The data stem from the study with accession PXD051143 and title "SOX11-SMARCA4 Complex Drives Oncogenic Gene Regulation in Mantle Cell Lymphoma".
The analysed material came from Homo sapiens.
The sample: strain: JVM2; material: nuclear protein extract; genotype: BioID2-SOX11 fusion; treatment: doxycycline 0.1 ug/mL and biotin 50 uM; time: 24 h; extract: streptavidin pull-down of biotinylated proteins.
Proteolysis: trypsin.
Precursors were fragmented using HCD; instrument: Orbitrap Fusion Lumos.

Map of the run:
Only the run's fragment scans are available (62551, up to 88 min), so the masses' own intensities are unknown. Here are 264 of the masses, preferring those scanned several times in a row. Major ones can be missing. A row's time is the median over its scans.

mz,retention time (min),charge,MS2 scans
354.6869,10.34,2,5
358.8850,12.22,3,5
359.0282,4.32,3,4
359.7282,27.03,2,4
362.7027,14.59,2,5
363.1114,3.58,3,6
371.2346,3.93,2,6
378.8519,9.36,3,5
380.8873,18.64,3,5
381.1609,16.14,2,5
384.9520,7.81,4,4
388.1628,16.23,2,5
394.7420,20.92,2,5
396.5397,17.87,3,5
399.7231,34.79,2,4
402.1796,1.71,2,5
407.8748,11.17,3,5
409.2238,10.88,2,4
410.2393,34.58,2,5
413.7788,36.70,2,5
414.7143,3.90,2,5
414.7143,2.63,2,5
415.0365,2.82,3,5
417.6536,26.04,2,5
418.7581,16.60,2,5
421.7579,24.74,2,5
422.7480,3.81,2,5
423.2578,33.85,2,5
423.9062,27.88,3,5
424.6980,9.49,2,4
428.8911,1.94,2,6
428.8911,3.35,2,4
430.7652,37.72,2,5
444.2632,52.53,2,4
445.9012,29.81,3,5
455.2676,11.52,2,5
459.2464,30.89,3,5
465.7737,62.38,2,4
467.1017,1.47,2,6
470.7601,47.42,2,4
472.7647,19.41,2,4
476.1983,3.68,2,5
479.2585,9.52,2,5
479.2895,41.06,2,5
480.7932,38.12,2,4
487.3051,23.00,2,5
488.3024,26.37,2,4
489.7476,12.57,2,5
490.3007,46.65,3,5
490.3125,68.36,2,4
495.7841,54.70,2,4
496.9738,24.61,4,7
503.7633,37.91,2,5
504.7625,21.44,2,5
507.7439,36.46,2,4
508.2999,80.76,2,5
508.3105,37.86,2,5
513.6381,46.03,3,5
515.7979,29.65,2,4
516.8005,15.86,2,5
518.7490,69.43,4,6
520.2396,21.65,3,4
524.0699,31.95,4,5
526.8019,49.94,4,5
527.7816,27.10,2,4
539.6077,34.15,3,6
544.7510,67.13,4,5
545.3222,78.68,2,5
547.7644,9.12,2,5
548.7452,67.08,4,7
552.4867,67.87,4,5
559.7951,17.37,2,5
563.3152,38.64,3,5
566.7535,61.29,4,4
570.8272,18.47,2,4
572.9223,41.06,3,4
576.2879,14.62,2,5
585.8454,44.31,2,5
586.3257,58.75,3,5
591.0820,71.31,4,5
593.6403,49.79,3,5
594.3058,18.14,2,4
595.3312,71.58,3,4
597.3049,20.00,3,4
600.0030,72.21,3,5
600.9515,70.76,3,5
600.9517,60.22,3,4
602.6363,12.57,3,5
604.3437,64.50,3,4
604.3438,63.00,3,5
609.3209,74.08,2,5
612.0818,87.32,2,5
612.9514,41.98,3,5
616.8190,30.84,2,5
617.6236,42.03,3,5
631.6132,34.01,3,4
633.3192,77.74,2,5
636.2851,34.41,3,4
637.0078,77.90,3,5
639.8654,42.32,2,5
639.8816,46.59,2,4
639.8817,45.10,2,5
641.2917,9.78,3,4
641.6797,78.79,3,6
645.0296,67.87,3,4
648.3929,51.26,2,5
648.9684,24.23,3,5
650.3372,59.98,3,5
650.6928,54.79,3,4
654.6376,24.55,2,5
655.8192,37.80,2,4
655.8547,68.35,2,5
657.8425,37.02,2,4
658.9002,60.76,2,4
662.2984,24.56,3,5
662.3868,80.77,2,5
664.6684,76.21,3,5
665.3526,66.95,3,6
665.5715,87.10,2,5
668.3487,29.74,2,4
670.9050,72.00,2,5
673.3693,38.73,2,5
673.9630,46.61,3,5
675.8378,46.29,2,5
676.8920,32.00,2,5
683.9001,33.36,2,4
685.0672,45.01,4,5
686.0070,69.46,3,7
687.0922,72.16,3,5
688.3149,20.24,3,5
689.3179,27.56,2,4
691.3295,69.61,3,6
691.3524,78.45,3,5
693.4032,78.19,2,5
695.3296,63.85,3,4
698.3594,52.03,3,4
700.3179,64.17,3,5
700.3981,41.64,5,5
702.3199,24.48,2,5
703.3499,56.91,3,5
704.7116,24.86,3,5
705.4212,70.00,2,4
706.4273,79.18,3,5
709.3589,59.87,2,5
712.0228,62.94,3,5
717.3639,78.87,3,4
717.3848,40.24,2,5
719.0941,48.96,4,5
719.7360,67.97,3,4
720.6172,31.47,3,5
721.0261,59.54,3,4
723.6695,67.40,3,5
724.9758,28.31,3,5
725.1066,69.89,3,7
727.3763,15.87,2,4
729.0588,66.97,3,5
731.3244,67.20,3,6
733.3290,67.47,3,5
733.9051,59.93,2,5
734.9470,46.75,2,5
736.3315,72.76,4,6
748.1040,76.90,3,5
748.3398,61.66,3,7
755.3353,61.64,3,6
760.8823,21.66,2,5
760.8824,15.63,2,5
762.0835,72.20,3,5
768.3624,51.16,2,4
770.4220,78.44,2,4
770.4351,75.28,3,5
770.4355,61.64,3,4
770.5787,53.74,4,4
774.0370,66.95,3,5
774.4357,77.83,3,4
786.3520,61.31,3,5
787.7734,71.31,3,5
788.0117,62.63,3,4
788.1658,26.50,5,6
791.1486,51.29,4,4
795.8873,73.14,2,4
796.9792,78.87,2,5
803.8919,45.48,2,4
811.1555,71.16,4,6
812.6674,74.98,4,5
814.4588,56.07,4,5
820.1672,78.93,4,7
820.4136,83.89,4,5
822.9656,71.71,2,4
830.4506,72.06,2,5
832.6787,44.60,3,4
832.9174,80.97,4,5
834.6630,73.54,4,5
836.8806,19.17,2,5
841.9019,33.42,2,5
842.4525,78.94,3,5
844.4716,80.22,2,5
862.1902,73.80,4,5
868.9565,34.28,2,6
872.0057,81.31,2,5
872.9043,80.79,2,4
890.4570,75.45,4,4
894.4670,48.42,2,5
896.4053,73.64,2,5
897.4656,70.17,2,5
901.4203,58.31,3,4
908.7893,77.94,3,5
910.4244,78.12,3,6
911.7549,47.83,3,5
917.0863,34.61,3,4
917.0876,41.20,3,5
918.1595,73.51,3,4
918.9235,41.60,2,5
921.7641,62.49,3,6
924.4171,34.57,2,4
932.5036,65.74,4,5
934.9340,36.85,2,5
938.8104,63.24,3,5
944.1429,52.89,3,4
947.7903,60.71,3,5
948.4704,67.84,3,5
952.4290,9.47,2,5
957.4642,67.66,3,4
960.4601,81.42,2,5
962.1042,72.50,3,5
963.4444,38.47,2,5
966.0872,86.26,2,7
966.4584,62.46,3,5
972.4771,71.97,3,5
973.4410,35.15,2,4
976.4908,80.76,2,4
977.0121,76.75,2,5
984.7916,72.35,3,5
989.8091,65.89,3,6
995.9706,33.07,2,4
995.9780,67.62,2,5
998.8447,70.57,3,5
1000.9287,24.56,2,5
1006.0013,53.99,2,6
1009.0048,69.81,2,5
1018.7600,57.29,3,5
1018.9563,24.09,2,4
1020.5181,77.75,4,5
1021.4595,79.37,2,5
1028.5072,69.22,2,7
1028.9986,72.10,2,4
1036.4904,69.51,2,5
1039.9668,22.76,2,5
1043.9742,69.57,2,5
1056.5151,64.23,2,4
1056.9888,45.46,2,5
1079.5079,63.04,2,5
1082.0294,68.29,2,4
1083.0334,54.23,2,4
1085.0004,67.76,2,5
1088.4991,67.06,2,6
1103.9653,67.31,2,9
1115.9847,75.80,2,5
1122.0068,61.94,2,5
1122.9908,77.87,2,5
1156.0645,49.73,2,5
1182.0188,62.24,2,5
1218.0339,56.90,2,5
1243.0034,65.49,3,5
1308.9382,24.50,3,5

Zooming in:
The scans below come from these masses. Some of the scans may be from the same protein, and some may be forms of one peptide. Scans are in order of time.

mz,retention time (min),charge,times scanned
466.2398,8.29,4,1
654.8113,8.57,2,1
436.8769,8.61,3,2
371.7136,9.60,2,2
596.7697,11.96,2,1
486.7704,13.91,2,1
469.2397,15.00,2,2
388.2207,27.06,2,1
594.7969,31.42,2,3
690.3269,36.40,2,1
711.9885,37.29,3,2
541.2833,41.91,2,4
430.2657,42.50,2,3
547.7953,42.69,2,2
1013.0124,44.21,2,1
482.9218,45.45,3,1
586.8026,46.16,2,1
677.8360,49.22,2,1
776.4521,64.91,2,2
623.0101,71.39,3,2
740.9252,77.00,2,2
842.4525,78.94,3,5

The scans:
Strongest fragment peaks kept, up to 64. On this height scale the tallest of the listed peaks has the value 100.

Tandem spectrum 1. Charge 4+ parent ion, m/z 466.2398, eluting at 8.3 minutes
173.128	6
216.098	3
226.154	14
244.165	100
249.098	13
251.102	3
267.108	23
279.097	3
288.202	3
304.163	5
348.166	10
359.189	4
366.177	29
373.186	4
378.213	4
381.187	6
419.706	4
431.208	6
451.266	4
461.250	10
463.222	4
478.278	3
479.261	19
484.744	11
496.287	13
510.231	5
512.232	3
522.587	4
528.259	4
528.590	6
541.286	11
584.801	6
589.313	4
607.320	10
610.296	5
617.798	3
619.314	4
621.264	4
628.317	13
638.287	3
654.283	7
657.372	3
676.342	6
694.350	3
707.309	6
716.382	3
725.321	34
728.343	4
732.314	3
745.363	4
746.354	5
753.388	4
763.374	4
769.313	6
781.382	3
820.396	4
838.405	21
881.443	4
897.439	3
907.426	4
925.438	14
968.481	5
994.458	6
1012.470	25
Ranking: {"EHVLQSSLSQEHKDPK": "99%"}
Protein: DNA-binding protein RFX5 (RFX5, P48382)
Fragment matches:
216.098  internal-QS
226.154  y2-H2O
244.165  y2
249.098  b2-H2O
267.108  b2
304.163  b5++
348.166  b3-H2O
359.189  y3
366.177  b3
381.187  internal-HKD
451.266  a4
461.250  b4-H2O
478.278  internal-HVLQ
479.261  b4
484.744  y8++
510.231  internal-EHKD
541.286  y9++
584.801  y10++
589.313  b5-H2O
607.320  b5
619.314  y11-H2O++
628.317  y11++
676.342  b6-H2O
694.350  b6
753.388  y6
763.374  b7-H2O
781.382  b7
881.443  y7
968.481  y8

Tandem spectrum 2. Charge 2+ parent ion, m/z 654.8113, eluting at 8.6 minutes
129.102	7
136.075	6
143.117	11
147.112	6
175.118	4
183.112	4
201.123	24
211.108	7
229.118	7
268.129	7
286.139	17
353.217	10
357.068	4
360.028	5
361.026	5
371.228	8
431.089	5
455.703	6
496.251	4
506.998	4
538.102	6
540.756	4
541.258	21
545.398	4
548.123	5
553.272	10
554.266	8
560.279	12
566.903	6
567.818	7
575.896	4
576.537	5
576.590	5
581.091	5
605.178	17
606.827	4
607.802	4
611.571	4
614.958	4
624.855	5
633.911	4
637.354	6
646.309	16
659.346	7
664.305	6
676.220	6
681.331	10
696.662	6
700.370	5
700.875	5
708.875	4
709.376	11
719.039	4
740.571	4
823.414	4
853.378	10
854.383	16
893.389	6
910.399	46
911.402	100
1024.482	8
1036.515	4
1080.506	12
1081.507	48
Ranking: {"EVGIGGDQGPHDK": "99%"}
Protein: DNA-binding protein RFX5 (RFX5, P48382)
Fragment matches:
129.102  y1-H2O
147.112  y1
201.123  a2
211.108  b2-H2O
229.118  b2
268.129  b3-H2O
286.139  b3
455.703  y9++
496.251  y4
540.756  y11++
553.272  y5
664.305  y6-NH3
681.331  y6
853.378  y8
910.399  y9
1080.506  y11

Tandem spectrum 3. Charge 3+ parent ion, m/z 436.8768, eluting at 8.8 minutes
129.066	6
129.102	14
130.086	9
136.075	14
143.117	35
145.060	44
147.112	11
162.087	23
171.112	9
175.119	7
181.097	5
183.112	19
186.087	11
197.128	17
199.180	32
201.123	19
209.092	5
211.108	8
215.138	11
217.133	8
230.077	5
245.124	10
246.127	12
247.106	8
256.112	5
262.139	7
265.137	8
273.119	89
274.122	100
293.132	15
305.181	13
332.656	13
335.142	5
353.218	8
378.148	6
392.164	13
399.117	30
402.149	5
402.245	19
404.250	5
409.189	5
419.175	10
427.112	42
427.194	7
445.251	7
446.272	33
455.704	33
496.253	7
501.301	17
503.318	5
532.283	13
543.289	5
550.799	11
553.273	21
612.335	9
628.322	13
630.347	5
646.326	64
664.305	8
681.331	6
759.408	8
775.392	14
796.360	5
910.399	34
The same neutral mass as scan 2, at another charge and at about the same time. Recurring here: scan 2's y1, y4, y5, y6, y9 and y9++.
Ranking: {"EVGIGGDQGPHDK": "99%"}
Protein: DNA-binding protein RFX5 (RFX5, P48382)
Fragment matches:
129.102  y1-H2O
130.086  y1-NH3
147.112  y1
201.123  a2
211.108  b2-H2O
262.139  y2
332.656  y6-NH3++
427.194  y8++
455.704  y9++
496.253  y4
553.273  y5
664.305  y6-NH3
681.331  y6
796.360  y7
910.399  y9

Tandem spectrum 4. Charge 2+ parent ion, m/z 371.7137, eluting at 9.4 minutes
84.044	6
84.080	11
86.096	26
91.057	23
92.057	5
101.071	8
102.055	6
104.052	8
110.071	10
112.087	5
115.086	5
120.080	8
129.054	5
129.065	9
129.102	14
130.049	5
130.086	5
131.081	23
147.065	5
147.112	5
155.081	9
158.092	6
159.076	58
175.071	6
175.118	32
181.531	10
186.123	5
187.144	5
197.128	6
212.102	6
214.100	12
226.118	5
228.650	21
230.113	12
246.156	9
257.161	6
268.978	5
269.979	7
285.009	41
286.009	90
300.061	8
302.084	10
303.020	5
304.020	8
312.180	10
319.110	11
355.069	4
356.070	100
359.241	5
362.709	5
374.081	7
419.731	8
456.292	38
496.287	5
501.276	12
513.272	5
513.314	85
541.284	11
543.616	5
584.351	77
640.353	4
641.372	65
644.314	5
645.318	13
Ranking: {"TGAGPLAR": "99%"}
Protein: DNA-binding protein RFX5 (RFX5, P48382)
Fragment matches:
86.096  imm(L/I)
101.071  internal-GA-CO
112.087  imm(R-NH3)
129.065  internal-GA
131.081  a2
155.081  internal-GP
158.092  y1-NH3
159.076  b2
175.118  y1
212.102  b3-H2O
226.118  internal-AGP
228.650  y4++
230.113  b3
246.156  y2
257.161  y5++
359.241  y3
362.709  prec-H2O++
456.292  y4
496.287  y5-NH3
513.314  y5
584.351  y6
641.372  y7

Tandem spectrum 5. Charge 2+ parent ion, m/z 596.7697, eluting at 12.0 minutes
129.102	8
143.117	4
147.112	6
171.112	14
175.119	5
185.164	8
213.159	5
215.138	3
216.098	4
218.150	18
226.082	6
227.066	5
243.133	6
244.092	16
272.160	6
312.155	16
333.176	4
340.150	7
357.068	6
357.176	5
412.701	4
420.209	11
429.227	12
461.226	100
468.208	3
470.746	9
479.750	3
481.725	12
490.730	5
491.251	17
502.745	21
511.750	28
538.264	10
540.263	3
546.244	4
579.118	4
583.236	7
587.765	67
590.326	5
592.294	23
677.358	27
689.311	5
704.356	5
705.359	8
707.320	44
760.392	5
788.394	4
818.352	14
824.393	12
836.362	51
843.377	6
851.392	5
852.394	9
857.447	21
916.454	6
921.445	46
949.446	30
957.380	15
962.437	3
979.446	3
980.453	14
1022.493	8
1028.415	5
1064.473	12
Ranking: {"QDIEDTASDAK": "99%"}
Protein: DNA-binding protein RFX5 (RFX5, P48382)
Fragment matches:
129.102  y1-H2O
147.112  y1
215.138  internal-IE-CO
216.098  a2
218.150  y2
226.082  b2-H2O
227.066  b2-NH3
243.133  internal-IE
244.092  b2
333.176  y3
340.150  b3-NH3
357.176  b3
420.209  y4
468.208  b4-H2O
491.251  y5
583.236  b5-H2O
587.765  prec-H2O++
592.294  y6
689.311  y7-H2O
707.320  y7
818.352  y8-H2O
836.362  y8
949.446  y9
957.380  b9-H2O
1028.415  b10-H2O
1064.473  y10

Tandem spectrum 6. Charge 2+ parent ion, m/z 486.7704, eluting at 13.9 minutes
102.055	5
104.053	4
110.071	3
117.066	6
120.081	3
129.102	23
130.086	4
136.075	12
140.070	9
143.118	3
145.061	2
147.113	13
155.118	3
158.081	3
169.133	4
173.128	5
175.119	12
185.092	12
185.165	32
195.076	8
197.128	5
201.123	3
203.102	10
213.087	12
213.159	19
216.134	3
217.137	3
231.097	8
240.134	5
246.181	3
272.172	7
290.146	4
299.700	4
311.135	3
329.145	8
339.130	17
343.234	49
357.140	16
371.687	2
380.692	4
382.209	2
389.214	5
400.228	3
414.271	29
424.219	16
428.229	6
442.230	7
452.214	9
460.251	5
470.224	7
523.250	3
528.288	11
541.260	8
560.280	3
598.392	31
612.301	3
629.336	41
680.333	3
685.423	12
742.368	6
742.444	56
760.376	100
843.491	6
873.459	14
Ranking: {"ETGSIAAPVK": "99%"}
Protein: MBT domain-containing protein 1 (MBTD1, Q05BQ5)
Fragment matches:
102.055  a1
129.102  y1-H2O
130.086  y1-NH3
147.113  y1
203.102  a2
213.087  b2-H2O
231.097  b2
240.134  internal-AAP
246.181  y2
299.700  y6++
343.234  y3
357.140  b4-H2O
414.271  y4
470.224  b5-H2O
541.260  b6-H2O
598.392  y6
612.301  b7-H2O
685.423  y7
742.444  y8
843.491  y9

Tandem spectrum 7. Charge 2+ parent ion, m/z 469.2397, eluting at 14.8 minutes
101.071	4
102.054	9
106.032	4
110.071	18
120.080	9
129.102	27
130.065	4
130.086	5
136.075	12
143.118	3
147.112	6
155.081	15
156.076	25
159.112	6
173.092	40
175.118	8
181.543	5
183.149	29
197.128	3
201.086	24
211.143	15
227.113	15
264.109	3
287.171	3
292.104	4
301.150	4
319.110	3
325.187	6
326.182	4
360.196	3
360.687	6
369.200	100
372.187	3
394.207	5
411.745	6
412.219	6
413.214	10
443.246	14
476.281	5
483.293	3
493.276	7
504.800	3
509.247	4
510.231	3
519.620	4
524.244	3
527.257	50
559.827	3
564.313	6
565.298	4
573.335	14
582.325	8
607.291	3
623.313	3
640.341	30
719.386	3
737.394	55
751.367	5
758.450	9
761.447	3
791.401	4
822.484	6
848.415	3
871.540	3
Ranking: {"AEPLNSVAH": "99%"}
Protein: U6 snRNA-associated Sm-like protein LSm8 (LSM8, O95777)
Fragment matches:
102.054  imm(E)
110.071  imm(H)
156.076  y1
173.092  a2
183.149  internal-PL-CO
201.086  b2
211.143  internal-PL
227.113  y2
301.150  internal-NSV
325.187  internal-PLN
326.182  y3
360.196  y7-H2O++
360.687  y7-NH3++
369.200  y7++
372.187  internal-NSVA
412.219  internal-PLNS
413.214  y4
509.247  y5-H2O
510.231  y5-NH3
527.257  y5
582.325  internal-PLNSVA
623.313  y6-NH3
640.341  y6
719.386  y7-H2O
737.394  y7

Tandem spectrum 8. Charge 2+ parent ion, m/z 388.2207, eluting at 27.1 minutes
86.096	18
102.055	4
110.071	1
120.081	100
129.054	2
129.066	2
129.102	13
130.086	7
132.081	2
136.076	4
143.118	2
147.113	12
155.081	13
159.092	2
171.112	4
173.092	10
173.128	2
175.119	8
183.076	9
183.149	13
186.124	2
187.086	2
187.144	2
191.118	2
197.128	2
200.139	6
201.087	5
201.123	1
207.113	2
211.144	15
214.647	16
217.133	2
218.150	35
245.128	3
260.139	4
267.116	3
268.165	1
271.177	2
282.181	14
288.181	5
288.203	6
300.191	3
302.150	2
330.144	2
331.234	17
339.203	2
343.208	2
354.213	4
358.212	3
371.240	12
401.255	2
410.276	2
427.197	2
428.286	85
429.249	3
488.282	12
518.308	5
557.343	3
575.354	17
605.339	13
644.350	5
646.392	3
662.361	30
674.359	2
Ranking: {"EAFPLAK": "99%"}
Protein: DNA-binding protein RFX5 (RFX5, P48382)
Fragment matches:
86.096  imm(L/I)
102.055  a1
120.081  imm(F)
129.102  y1-H2O
130.086  y1-NH3
147.113  y1
173.092  a2
183.076  b2-H2O
183.149  internal-PL-CO
200.139  y2-H2O
201.087  b2
201.123  y2-NH3
211.144  internal-PL
214.647  y4++
217.133  internal-FP-CO
218.150  y2
245.128  internal-FP
282.181  internal-PLA
288.181  y5++
330.144  b3-H2O
331.234  y3
358.212  internal-FPL
410.276  y4-H2O
427.197  b4-H2O
428.286  y4
429.249  internal-AFPL
575.354  y5
646.392  y6

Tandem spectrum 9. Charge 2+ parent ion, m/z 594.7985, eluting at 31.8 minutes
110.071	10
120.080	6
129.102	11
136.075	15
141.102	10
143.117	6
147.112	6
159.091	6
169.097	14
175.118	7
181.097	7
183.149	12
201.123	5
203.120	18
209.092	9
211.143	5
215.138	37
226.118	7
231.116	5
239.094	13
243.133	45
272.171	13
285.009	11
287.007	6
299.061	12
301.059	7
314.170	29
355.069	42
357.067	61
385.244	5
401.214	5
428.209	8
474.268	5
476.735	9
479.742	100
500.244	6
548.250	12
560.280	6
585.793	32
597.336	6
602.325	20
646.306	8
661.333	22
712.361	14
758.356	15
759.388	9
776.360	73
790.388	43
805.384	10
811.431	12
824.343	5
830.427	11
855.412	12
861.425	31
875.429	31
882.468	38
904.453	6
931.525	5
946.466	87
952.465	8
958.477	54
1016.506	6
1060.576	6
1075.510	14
Ranking: {"LEAVDLM(ox)EPR": "99%"}
Protein: MBT domain-containing protein 1 (MBTD1, Q05BQ5) (or a close relative)
Fragment matches:
175.118  y1
215.138  a2
243.133  b2
272.171  y2
314.170  b3
401.214  y3
548.250  y4
585.793  prec-H2O++
597.336  y5-CH4SO
661.333  y5
712.361  y6-CH4SO
758.356  y6-H2O
776.360  y6
811.431  y7-CH4SO
875.429  y7
882.468  y8-CH4SO
946.466  y8
1075.510  y9
Likely co-fragmented peptide: MVPAGMGAGLER/2 at m/z 594.80, with b2 231.116, y4 474.268, y6 602.325, y8 790.388, y9 861.425, y10 958.477

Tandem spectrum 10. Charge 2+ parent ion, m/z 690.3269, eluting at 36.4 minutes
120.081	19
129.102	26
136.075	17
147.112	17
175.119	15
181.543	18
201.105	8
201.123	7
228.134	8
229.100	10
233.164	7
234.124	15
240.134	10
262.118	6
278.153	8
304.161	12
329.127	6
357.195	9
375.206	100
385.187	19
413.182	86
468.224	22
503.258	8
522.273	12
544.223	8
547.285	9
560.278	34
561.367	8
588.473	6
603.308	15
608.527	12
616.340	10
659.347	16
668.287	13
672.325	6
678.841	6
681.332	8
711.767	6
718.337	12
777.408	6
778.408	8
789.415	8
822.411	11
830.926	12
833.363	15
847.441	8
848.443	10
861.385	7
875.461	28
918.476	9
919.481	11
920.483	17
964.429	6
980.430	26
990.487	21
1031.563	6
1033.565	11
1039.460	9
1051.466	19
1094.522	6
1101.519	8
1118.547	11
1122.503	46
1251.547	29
Ranking: {"KEAAFDDAVEER": "99%"}
Protein: Histone-binding protein RBBP4 (RBBP4, Q09028)
Fragment matches:
120.081  imm(F)
175.119  y1
240.134  b2-H2O
304.161  y2
547.285  b5
603.308  y5
718.337  y6
833.363  y7
980.430  y8
1051.466  y9
1122.503  y10
1251.547  y11

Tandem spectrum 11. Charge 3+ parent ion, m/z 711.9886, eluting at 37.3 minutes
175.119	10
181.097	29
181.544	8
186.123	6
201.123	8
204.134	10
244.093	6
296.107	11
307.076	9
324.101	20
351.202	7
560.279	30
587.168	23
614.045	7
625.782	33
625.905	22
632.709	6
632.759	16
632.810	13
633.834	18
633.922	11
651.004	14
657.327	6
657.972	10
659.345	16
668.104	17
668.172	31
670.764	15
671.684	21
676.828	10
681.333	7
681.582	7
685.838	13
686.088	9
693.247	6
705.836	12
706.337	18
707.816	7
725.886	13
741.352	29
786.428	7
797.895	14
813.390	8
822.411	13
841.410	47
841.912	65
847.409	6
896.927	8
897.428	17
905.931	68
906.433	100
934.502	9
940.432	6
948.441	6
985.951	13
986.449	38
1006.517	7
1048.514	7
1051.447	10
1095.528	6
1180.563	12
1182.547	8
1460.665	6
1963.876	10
Ranking: {"YC(cam)ESLAC(cam)C(cam)RPLSTANFGK": "99%"}
Protein: DNA-binding protein RFX5 (RFX5, P48382)
Fragment matches:
186.123  y2-H2O
204.134  y2
296.107  a2
324.101  b2
351.202  y3
705.836  y12++
706.337  y12++ isotope
741.352  y13++
797.895  y14++
841.410  y15++
841.912  y15++ isotope
896.927  y16-H2O++
897.428  y16-H2O++ isotope
905.931  y16++
906.433  y16++ isotope
934.502  y9
985.951  y17++

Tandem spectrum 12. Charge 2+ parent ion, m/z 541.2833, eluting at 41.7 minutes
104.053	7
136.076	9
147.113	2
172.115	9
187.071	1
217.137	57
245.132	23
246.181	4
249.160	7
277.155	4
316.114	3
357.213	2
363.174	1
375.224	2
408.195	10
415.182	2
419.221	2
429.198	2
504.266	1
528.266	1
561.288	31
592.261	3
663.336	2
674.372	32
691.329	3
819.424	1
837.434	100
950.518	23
Ranking: {"MLVDFLSEK": "85%", "none of these": "15%"}
Protein: Olfactory receptor 4N4 (OR4N4, Q8N0Y3) (or a close relative)
Fragment matches:
104.053  imm(M)
147.113  y1
217.137  a2
245.132  b2
419.221  y7++
819.424  y7-H2O
837.434  y7
950.518  y8

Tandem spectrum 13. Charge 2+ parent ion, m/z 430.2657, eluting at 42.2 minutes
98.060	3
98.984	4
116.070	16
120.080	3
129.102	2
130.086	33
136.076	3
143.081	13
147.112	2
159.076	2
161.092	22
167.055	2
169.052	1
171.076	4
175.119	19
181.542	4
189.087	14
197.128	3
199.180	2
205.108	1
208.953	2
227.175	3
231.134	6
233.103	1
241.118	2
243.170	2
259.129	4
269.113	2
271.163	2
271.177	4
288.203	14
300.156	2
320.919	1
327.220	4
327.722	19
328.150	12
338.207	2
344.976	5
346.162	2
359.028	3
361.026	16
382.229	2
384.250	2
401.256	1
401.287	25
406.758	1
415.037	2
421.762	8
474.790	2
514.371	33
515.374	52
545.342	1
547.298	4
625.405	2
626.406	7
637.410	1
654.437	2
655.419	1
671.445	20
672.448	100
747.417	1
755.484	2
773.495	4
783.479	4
Ranking: unassigned

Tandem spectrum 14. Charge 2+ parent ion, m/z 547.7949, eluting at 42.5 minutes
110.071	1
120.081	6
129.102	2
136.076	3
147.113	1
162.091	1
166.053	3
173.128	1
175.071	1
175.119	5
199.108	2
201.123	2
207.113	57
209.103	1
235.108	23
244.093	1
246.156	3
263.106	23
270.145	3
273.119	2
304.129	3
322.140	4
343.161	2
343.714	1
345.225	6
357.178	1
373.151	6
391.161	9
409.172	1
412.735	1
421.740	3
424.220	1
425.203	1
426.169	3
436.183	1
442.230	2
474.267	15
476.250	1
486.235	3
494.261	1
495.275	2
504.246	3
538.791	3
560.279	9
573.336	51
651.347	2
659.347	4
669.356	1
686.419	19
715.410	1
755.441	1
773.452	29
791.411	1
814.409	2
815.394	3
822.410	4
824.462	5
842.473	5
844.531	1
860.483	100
Ranking: {"SFSSIVEVAR": "99%"}
Protein: DNA-binding protein RFX5 (RFX5, P48382)
Fragment matches:
120.081  imm(F)
173.128  internal-SI-CO
175.071  internal-SS
175.119  y1
201.123  internal-SI
207.113  a2
235.108  b2
246.156  y2
304.129  b3-H2O
322.140  b3
343.714  y6++
345.225  y3
391.161  b4-H2O
409.172  b4
421.740  y8-H2O++
474.267  y4
495.275  y9-H2O++
504.246  b5-H2O
538.791  prec-H2O++
573.336  y5
686.419  y6
755.441  y7-H2O
773.452  y7
842.473  y8-H2O
860.483  y8
Likely co-fragmented peptide: QDVVLNYPM(ox)/2 at m/z 547.76, with y1 166.053, b2 244.093, y2 263.106, b3 343.161, y3 426.169, b4 442.230, b6 669.356

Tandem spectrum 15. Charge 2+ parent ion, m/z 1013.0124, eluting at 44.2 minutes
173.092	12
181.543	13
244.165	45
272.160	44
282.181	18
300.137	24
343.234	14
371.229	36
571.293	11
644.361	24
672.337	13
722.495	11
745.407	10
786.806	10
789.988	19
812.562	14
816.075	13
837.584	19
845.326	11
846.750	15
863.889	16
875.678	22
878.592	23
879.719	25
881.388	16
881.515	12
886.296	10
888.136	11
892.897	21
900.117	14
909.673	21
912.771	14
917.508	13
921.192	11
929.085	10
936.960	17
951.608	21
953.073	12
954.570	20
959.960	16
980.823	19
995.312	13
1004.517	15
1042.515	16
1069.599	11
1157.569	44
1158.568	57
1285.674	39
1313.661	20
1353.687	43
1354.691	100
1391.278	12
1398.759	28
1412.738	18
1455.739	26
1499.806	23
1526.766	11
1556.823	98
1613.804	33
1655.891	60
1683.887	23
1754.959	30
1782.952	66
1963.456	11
Ranking: {"MPALSATPVPADETPETGLK": "90%"}
Protein: Protein AF-17 (MLLT6, P55198)
Fragment matches:
300.137  b3
571.293  b6
644.361  y6
672.337  b7
745.407  y7
1157.569  y11
1158.568  y11 isotope
1353.687  y13

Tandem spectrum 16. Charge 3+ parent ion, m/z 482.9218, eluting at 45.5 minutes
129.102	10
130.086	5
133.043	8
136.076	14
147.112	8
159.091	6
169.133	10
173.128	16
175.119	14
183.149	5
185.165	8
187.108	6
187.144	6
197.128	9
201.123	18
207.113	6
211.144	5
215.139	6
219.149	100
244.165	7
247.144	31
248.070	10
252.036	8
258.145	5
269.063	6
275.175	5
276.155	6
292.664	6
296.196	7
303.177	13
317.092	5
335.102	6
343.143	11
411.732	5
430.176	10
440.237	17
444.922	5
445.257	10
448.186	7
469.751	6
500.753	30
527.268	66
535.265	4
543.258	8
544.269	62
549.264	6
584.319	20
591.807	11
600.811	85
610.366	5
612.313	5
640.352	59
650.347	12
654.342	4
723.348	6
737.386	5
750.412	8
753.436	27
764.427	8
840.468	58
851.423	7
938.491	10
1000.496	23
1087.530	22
Ranking: {"FVLSC(cam)SLLSHQR": "99%"}
Protein: Zinc finger protein 48 (ZNF48, Q96MX3)
Fragment matches:
133.043  imm(C(cam))
173.128  internal-LS-CO
175.119  y1
201.123  internal-LS
219.149  a2
247.144  b2
248.070  internal-SC(cam)
303.177  y2
317.092  internal-SC(cam)S-H2O
335.102  internal-SC(cam)S
411.732  y7-H2O++
440.237  y3
448.186  internal-LSC(cam)S
500.753  y8++
527.268  y4
535.265  y9-H2O++
544.269  y9++
591.807  y10-H2O++
600.811  y10++
640.352  y5
650.347  y11++
753.436  y6
840.468  y7
1000.496  y8
1087.530  y9

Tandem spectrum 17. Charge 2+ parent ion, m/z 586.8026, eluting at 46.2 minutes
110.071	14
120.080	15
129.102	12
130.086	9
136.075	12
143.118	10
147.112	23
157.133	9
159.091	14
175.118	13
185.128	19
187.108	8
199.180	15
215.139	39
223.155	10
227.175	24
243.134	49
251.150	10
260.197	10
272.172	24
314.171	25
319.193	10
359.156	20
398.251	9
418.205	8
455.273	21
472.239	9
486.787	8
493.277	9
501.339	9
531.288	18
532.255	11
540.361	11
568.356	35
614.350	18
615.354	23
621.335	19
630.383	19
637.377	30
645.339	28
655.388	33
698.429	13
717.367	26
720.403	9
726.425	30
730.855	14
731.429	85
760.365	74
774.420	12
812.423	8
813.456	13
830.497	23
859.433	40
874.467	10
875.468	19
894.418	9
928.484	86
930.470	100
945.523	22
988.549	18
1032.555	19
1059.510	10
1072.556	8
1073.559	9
Compared with scan 9, the neutral mass is about 15.99 Da lighter. Shared peaks include that scan's b2, b3, y1 and y2. Shifted by that mass: scan 9's y4 to 532.255, y5 to 645.339, y6 to 760.365, y7 to 859.433, y8 to 930.470.
Ranking: {"LEAVDLMEPR": "99%"}
Protein: MBT domain-containing protein 1 (MBTD1, Q05BQ5) (or a close relative)
Fragment matches:
175.118  y1
215.139  a2
243.134  b2
272.172  y2
314.171  b3
532.255  y4
645.339  y5
760.365  y6
859.433  y7
930.470  y8
1059.510  y9

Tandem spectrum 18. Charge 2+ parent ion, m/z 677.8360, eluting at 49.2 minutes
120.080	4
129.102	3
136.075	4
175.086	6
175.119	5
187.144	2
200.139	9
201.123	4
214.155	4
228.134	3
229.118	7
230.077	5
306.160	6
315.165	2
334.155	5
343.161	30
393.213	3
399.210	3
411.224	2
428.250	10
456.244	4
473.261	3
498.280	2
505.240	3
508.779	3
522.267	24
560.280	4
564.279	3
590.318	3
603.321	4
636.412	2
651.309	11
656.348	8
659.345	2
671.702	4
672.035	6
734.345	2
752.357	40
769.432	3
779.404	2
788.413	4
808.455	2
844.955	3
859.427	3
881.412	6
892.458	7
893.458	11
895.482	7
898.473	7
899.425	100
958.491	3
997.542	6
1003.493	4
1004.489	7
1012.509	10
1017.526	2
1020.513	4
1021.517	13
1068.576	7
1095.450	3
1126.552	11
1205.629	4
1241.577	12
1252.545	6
Ranking: {"IDNIFTEPYSR": "99%"}
Protein: Zinc finger MYM-type protein 4 (ZMYM4, Q5VZL5)
Fragment matches:
120.080  imm(F)
136.075  imm(Y)
175.119  y1
200.139  internal-NI-CO
201.123  a2
228.134  internal-NI
229.118  b2
230.077  internal-DN
315.165  a3
343.161  b3
428.250  a4
456.244  b4
505.240  y4-NH3
522.267  y4
651.309  y5
734.345  y6-H2O
752.357  y6
881.412  y7-H2O
899.425  y7
1012.509  y8
1126.552  y9
1241.577  y10

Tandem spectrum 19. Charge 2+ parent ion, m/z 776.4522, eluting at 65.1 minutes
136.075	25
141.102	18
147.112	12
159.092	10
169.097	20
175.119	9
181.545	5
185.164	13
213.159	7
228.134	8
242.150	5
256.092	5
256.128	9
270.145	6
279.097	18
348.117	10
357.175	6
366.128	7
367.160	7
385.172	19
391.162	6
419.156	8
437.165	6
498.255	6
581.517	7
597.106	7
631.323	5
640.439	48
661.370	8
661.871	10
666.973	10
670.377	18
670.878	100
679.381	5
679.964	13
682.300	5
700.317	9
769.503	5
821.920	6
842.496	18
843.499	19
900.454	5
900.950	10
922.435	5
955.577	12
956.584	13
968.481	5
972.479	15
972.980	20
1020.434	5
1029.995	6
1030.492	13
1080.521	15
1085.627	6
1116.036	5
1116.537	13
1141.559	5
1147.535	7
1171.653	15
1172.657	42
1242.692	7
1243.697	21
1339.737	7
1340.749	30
Ranking: {"VLPASELSDPGLLLK": "99%"}
Protein: Protein SLX4IP (SLX4IP, Q5VYV7)
Fragment matches:
147.112  y1
185.164  a2
213.159  b2
256.128  internal-PAS
385.172  internal-PASE
498.255  internal-PASEL
640.439  y6
661.370  y13-H2O++
661.871  y13-H2O++ isotope
670.377  y13++
842.496  y8
843.499  y8 isotope
955.577  y9
956.584  y9 isotope
1171.653  y11
1242.692  y12
1339.737  y13

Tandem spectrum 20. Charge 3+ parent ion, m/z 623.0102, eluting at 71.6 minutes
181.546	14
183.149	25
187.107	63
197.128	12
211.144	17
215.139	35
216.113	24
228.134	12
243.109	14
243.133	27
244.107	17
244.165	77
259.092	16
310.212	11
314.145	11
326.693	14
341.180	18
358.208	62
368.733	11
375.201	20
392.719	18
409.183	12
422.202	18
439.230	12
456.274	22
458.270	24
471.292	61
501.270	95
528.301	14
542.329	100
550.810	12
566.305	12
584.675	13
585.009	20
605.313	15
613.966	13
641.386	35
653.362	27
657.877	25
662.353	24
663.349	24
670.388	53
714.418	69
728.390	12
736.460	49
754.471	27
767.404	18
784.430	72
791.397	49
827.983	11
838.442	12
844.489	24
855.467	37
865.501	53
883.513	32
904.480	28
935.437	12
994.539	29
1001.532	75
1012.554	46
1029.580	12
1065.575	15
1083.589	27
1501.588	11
Ranking: {"ELIK(cm)VLEEANQAINPK": "65%", "none of these": "35%"}
Protein: Probable ATP-dependent RNA helicase DDX17 (DDX17, Q92841), if the peptide is right
Fragment matches:
215.139  a2
228.134  internal-IN
243.109  internal-NQ
243.133  b2
244.165  y2
259.092  internal-EE
314.145  internal-ANQ
341.180  y3-NH3
358.208  y3
368.733  b6-H2O++
392.719  y7++
471.292  y4
528.301  internal-K(cm)VLE
605.313  y11-NH3++
641.386  b5
653.362  y6-NH3
663.349  b11++
670.388  y6
736.460  b6-H2O
754.471  b6
767.404  y7-NH3
784.430  y7
838.442  y8-NH3
855.467  y8
865.501  b7-H2O
883.513  b7
994.539  b8-H2O
1012.554  b8
1065.575  b9-H2O
1083.589  b9

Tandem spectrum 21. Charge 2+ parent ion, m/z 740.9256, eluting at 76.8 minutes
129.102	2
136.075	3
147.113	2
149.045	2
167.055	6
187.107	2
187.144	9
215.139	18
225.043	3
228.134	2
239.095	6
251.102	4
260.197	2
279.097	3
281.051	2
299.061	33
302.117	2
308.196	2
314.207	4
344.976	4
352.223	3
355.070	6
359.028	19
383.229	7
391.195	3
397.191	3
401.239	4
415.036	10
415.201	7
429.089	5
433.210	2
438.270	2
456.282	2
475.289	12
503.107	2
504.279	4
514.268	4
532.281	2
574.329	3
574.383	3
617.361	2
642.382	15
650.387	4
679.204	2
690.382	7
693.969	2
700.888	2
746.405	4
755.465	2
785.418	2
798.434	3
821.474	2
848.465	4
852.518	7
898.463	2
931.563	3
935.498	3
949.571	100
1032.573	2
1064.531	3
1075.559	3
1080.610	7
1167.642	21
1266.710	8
Ranking: {"TLVSMPPLPGLDLK": "99%"}
Protein: DNA-binding protein RFX5 (RFX5, P48382)
Fragment matches:
129.102  y1-H2O
147.113  y1
187.107  internal-VS
187.144  a2
215.139  b2
260.197  y2
308.196  internal-PPL
314.207  b3
383.229  b4-H2O
401.239  b4
415.201  internal-VSMP
475.289  y9++
514.268  b5-H2O
532.281  b5
642.382  y6
755.465  y7
852.518  y8
931.563  y9-H2O
949.571  y9
1080.610  y10
1167.642  y11
1266.710  y12

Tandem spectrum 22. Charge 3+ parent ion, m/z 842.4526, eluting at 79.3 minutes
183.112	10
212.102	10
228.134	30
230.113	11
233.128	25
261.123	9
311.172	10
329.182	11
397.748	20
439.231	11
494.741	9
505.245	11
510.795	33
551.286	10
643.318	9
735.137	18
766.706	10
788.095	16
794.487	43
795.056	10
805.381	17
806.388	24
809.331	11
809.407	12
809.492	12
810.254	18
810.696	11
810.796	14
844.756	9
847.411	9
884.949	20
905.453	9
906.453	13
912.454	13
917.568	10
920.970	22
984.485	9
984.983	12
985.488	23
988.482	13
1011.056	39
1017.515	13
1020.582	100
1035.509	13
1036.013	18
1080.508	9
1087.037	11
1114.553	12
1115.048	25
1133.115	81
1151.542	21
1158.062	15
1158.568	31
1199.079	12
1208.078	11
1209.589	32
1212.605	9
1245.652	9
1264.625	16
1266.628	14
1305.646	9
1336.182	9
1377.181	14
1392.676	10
Ranking: {"YPPFPSDYLALQLPEPSPLRPK": "90%"}
Protein: INO80 complex subunit E (INO80E, Q8NBZ0)
Fragment matches:
233.128  a2
261.123  b2
397.748  y7++
439.231  internal-PPFP
505.245  b4
510.795  y9++
788.095  y21+++
794.487  y7
1011.056  y18++
1020.582  y9
1080.508  b9
1133.115  y20++
1151.542  b10
1264.625  b11
1392.676  b12

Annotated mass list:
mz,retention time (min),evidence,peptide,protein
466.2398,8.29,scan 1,EHVLQSSLSQEHKDPK,RFX5
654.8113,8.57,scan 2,EVGIGGDQGPHDK,RFX5
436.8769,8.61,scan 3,EVGIGGDQGPHDK,RFX5
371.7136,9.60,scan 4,TGAGPLAR,RFX5
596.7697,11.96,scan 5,QDIEDTASDAK,RFX5
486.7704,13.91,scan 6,ETGSIAAPVK,MBTD1
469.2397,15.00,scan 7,AEPLNSVAH,LSM8
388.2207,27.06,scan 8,EAFPLAK,RFX5
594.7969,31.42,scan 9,LEAVDLM(ox)EPR,MBTD1 (or a close relative)
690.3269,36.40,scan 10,KEAAFDDAVEER,RBBP4
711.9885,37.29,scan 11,YC(cam)ESLAC(cam)C(cam)RPLSTANFGK,RFX5
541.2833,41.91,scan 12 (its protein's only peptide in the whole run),MLVDFLSEK,OR4N4 (or a close relative) (rests on one peptide)
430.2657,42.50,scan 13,unknown,-
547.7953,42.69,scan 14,SFSSIVEVAR,RFX5
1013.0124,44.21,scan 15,MPALSATPVPADETPETGLK,MLLT6
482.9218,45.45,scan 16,FVLSC(cam)SLLSHQR,ZNF48
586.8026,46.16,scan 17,LEAVDLMEPR,MBTD1 (or a close relative)
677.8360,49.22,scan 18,IDNIFTEPYSR,ZMYM4
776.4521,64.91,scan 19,VLPASELSDPGLLLK,SLX4IP
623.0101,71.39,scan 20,ELIK(cm)VLEEANQAINPK (uncertain),"DDX17, if the peptide is right"
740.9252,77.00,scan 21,TLVSMPPLPGLDLK,RFX5
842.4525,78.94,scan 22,YPPFPSDYLALQLPEPSPLRPK,INO80E

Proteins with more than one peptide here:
- Scans 1, 2, 3, 4, 5, 8, 11, 14 and 21: 8 peptides of DNA-binding protein RFX5 (RFX5, P48382). These scans cover residues 120-137, 168-181, 219-228, 295-302, 416-428, 453-463, 576-582 and 597-612 of its 616 residues.
- Scans 6, 9 and 17: 2 peptides of MBT domain-containing protein 1 (MBTD1, Q05BQ5). These scans cover residues 472-481 and 498-507 of its 628 residues. 1 of the peptides could also come from a close relative.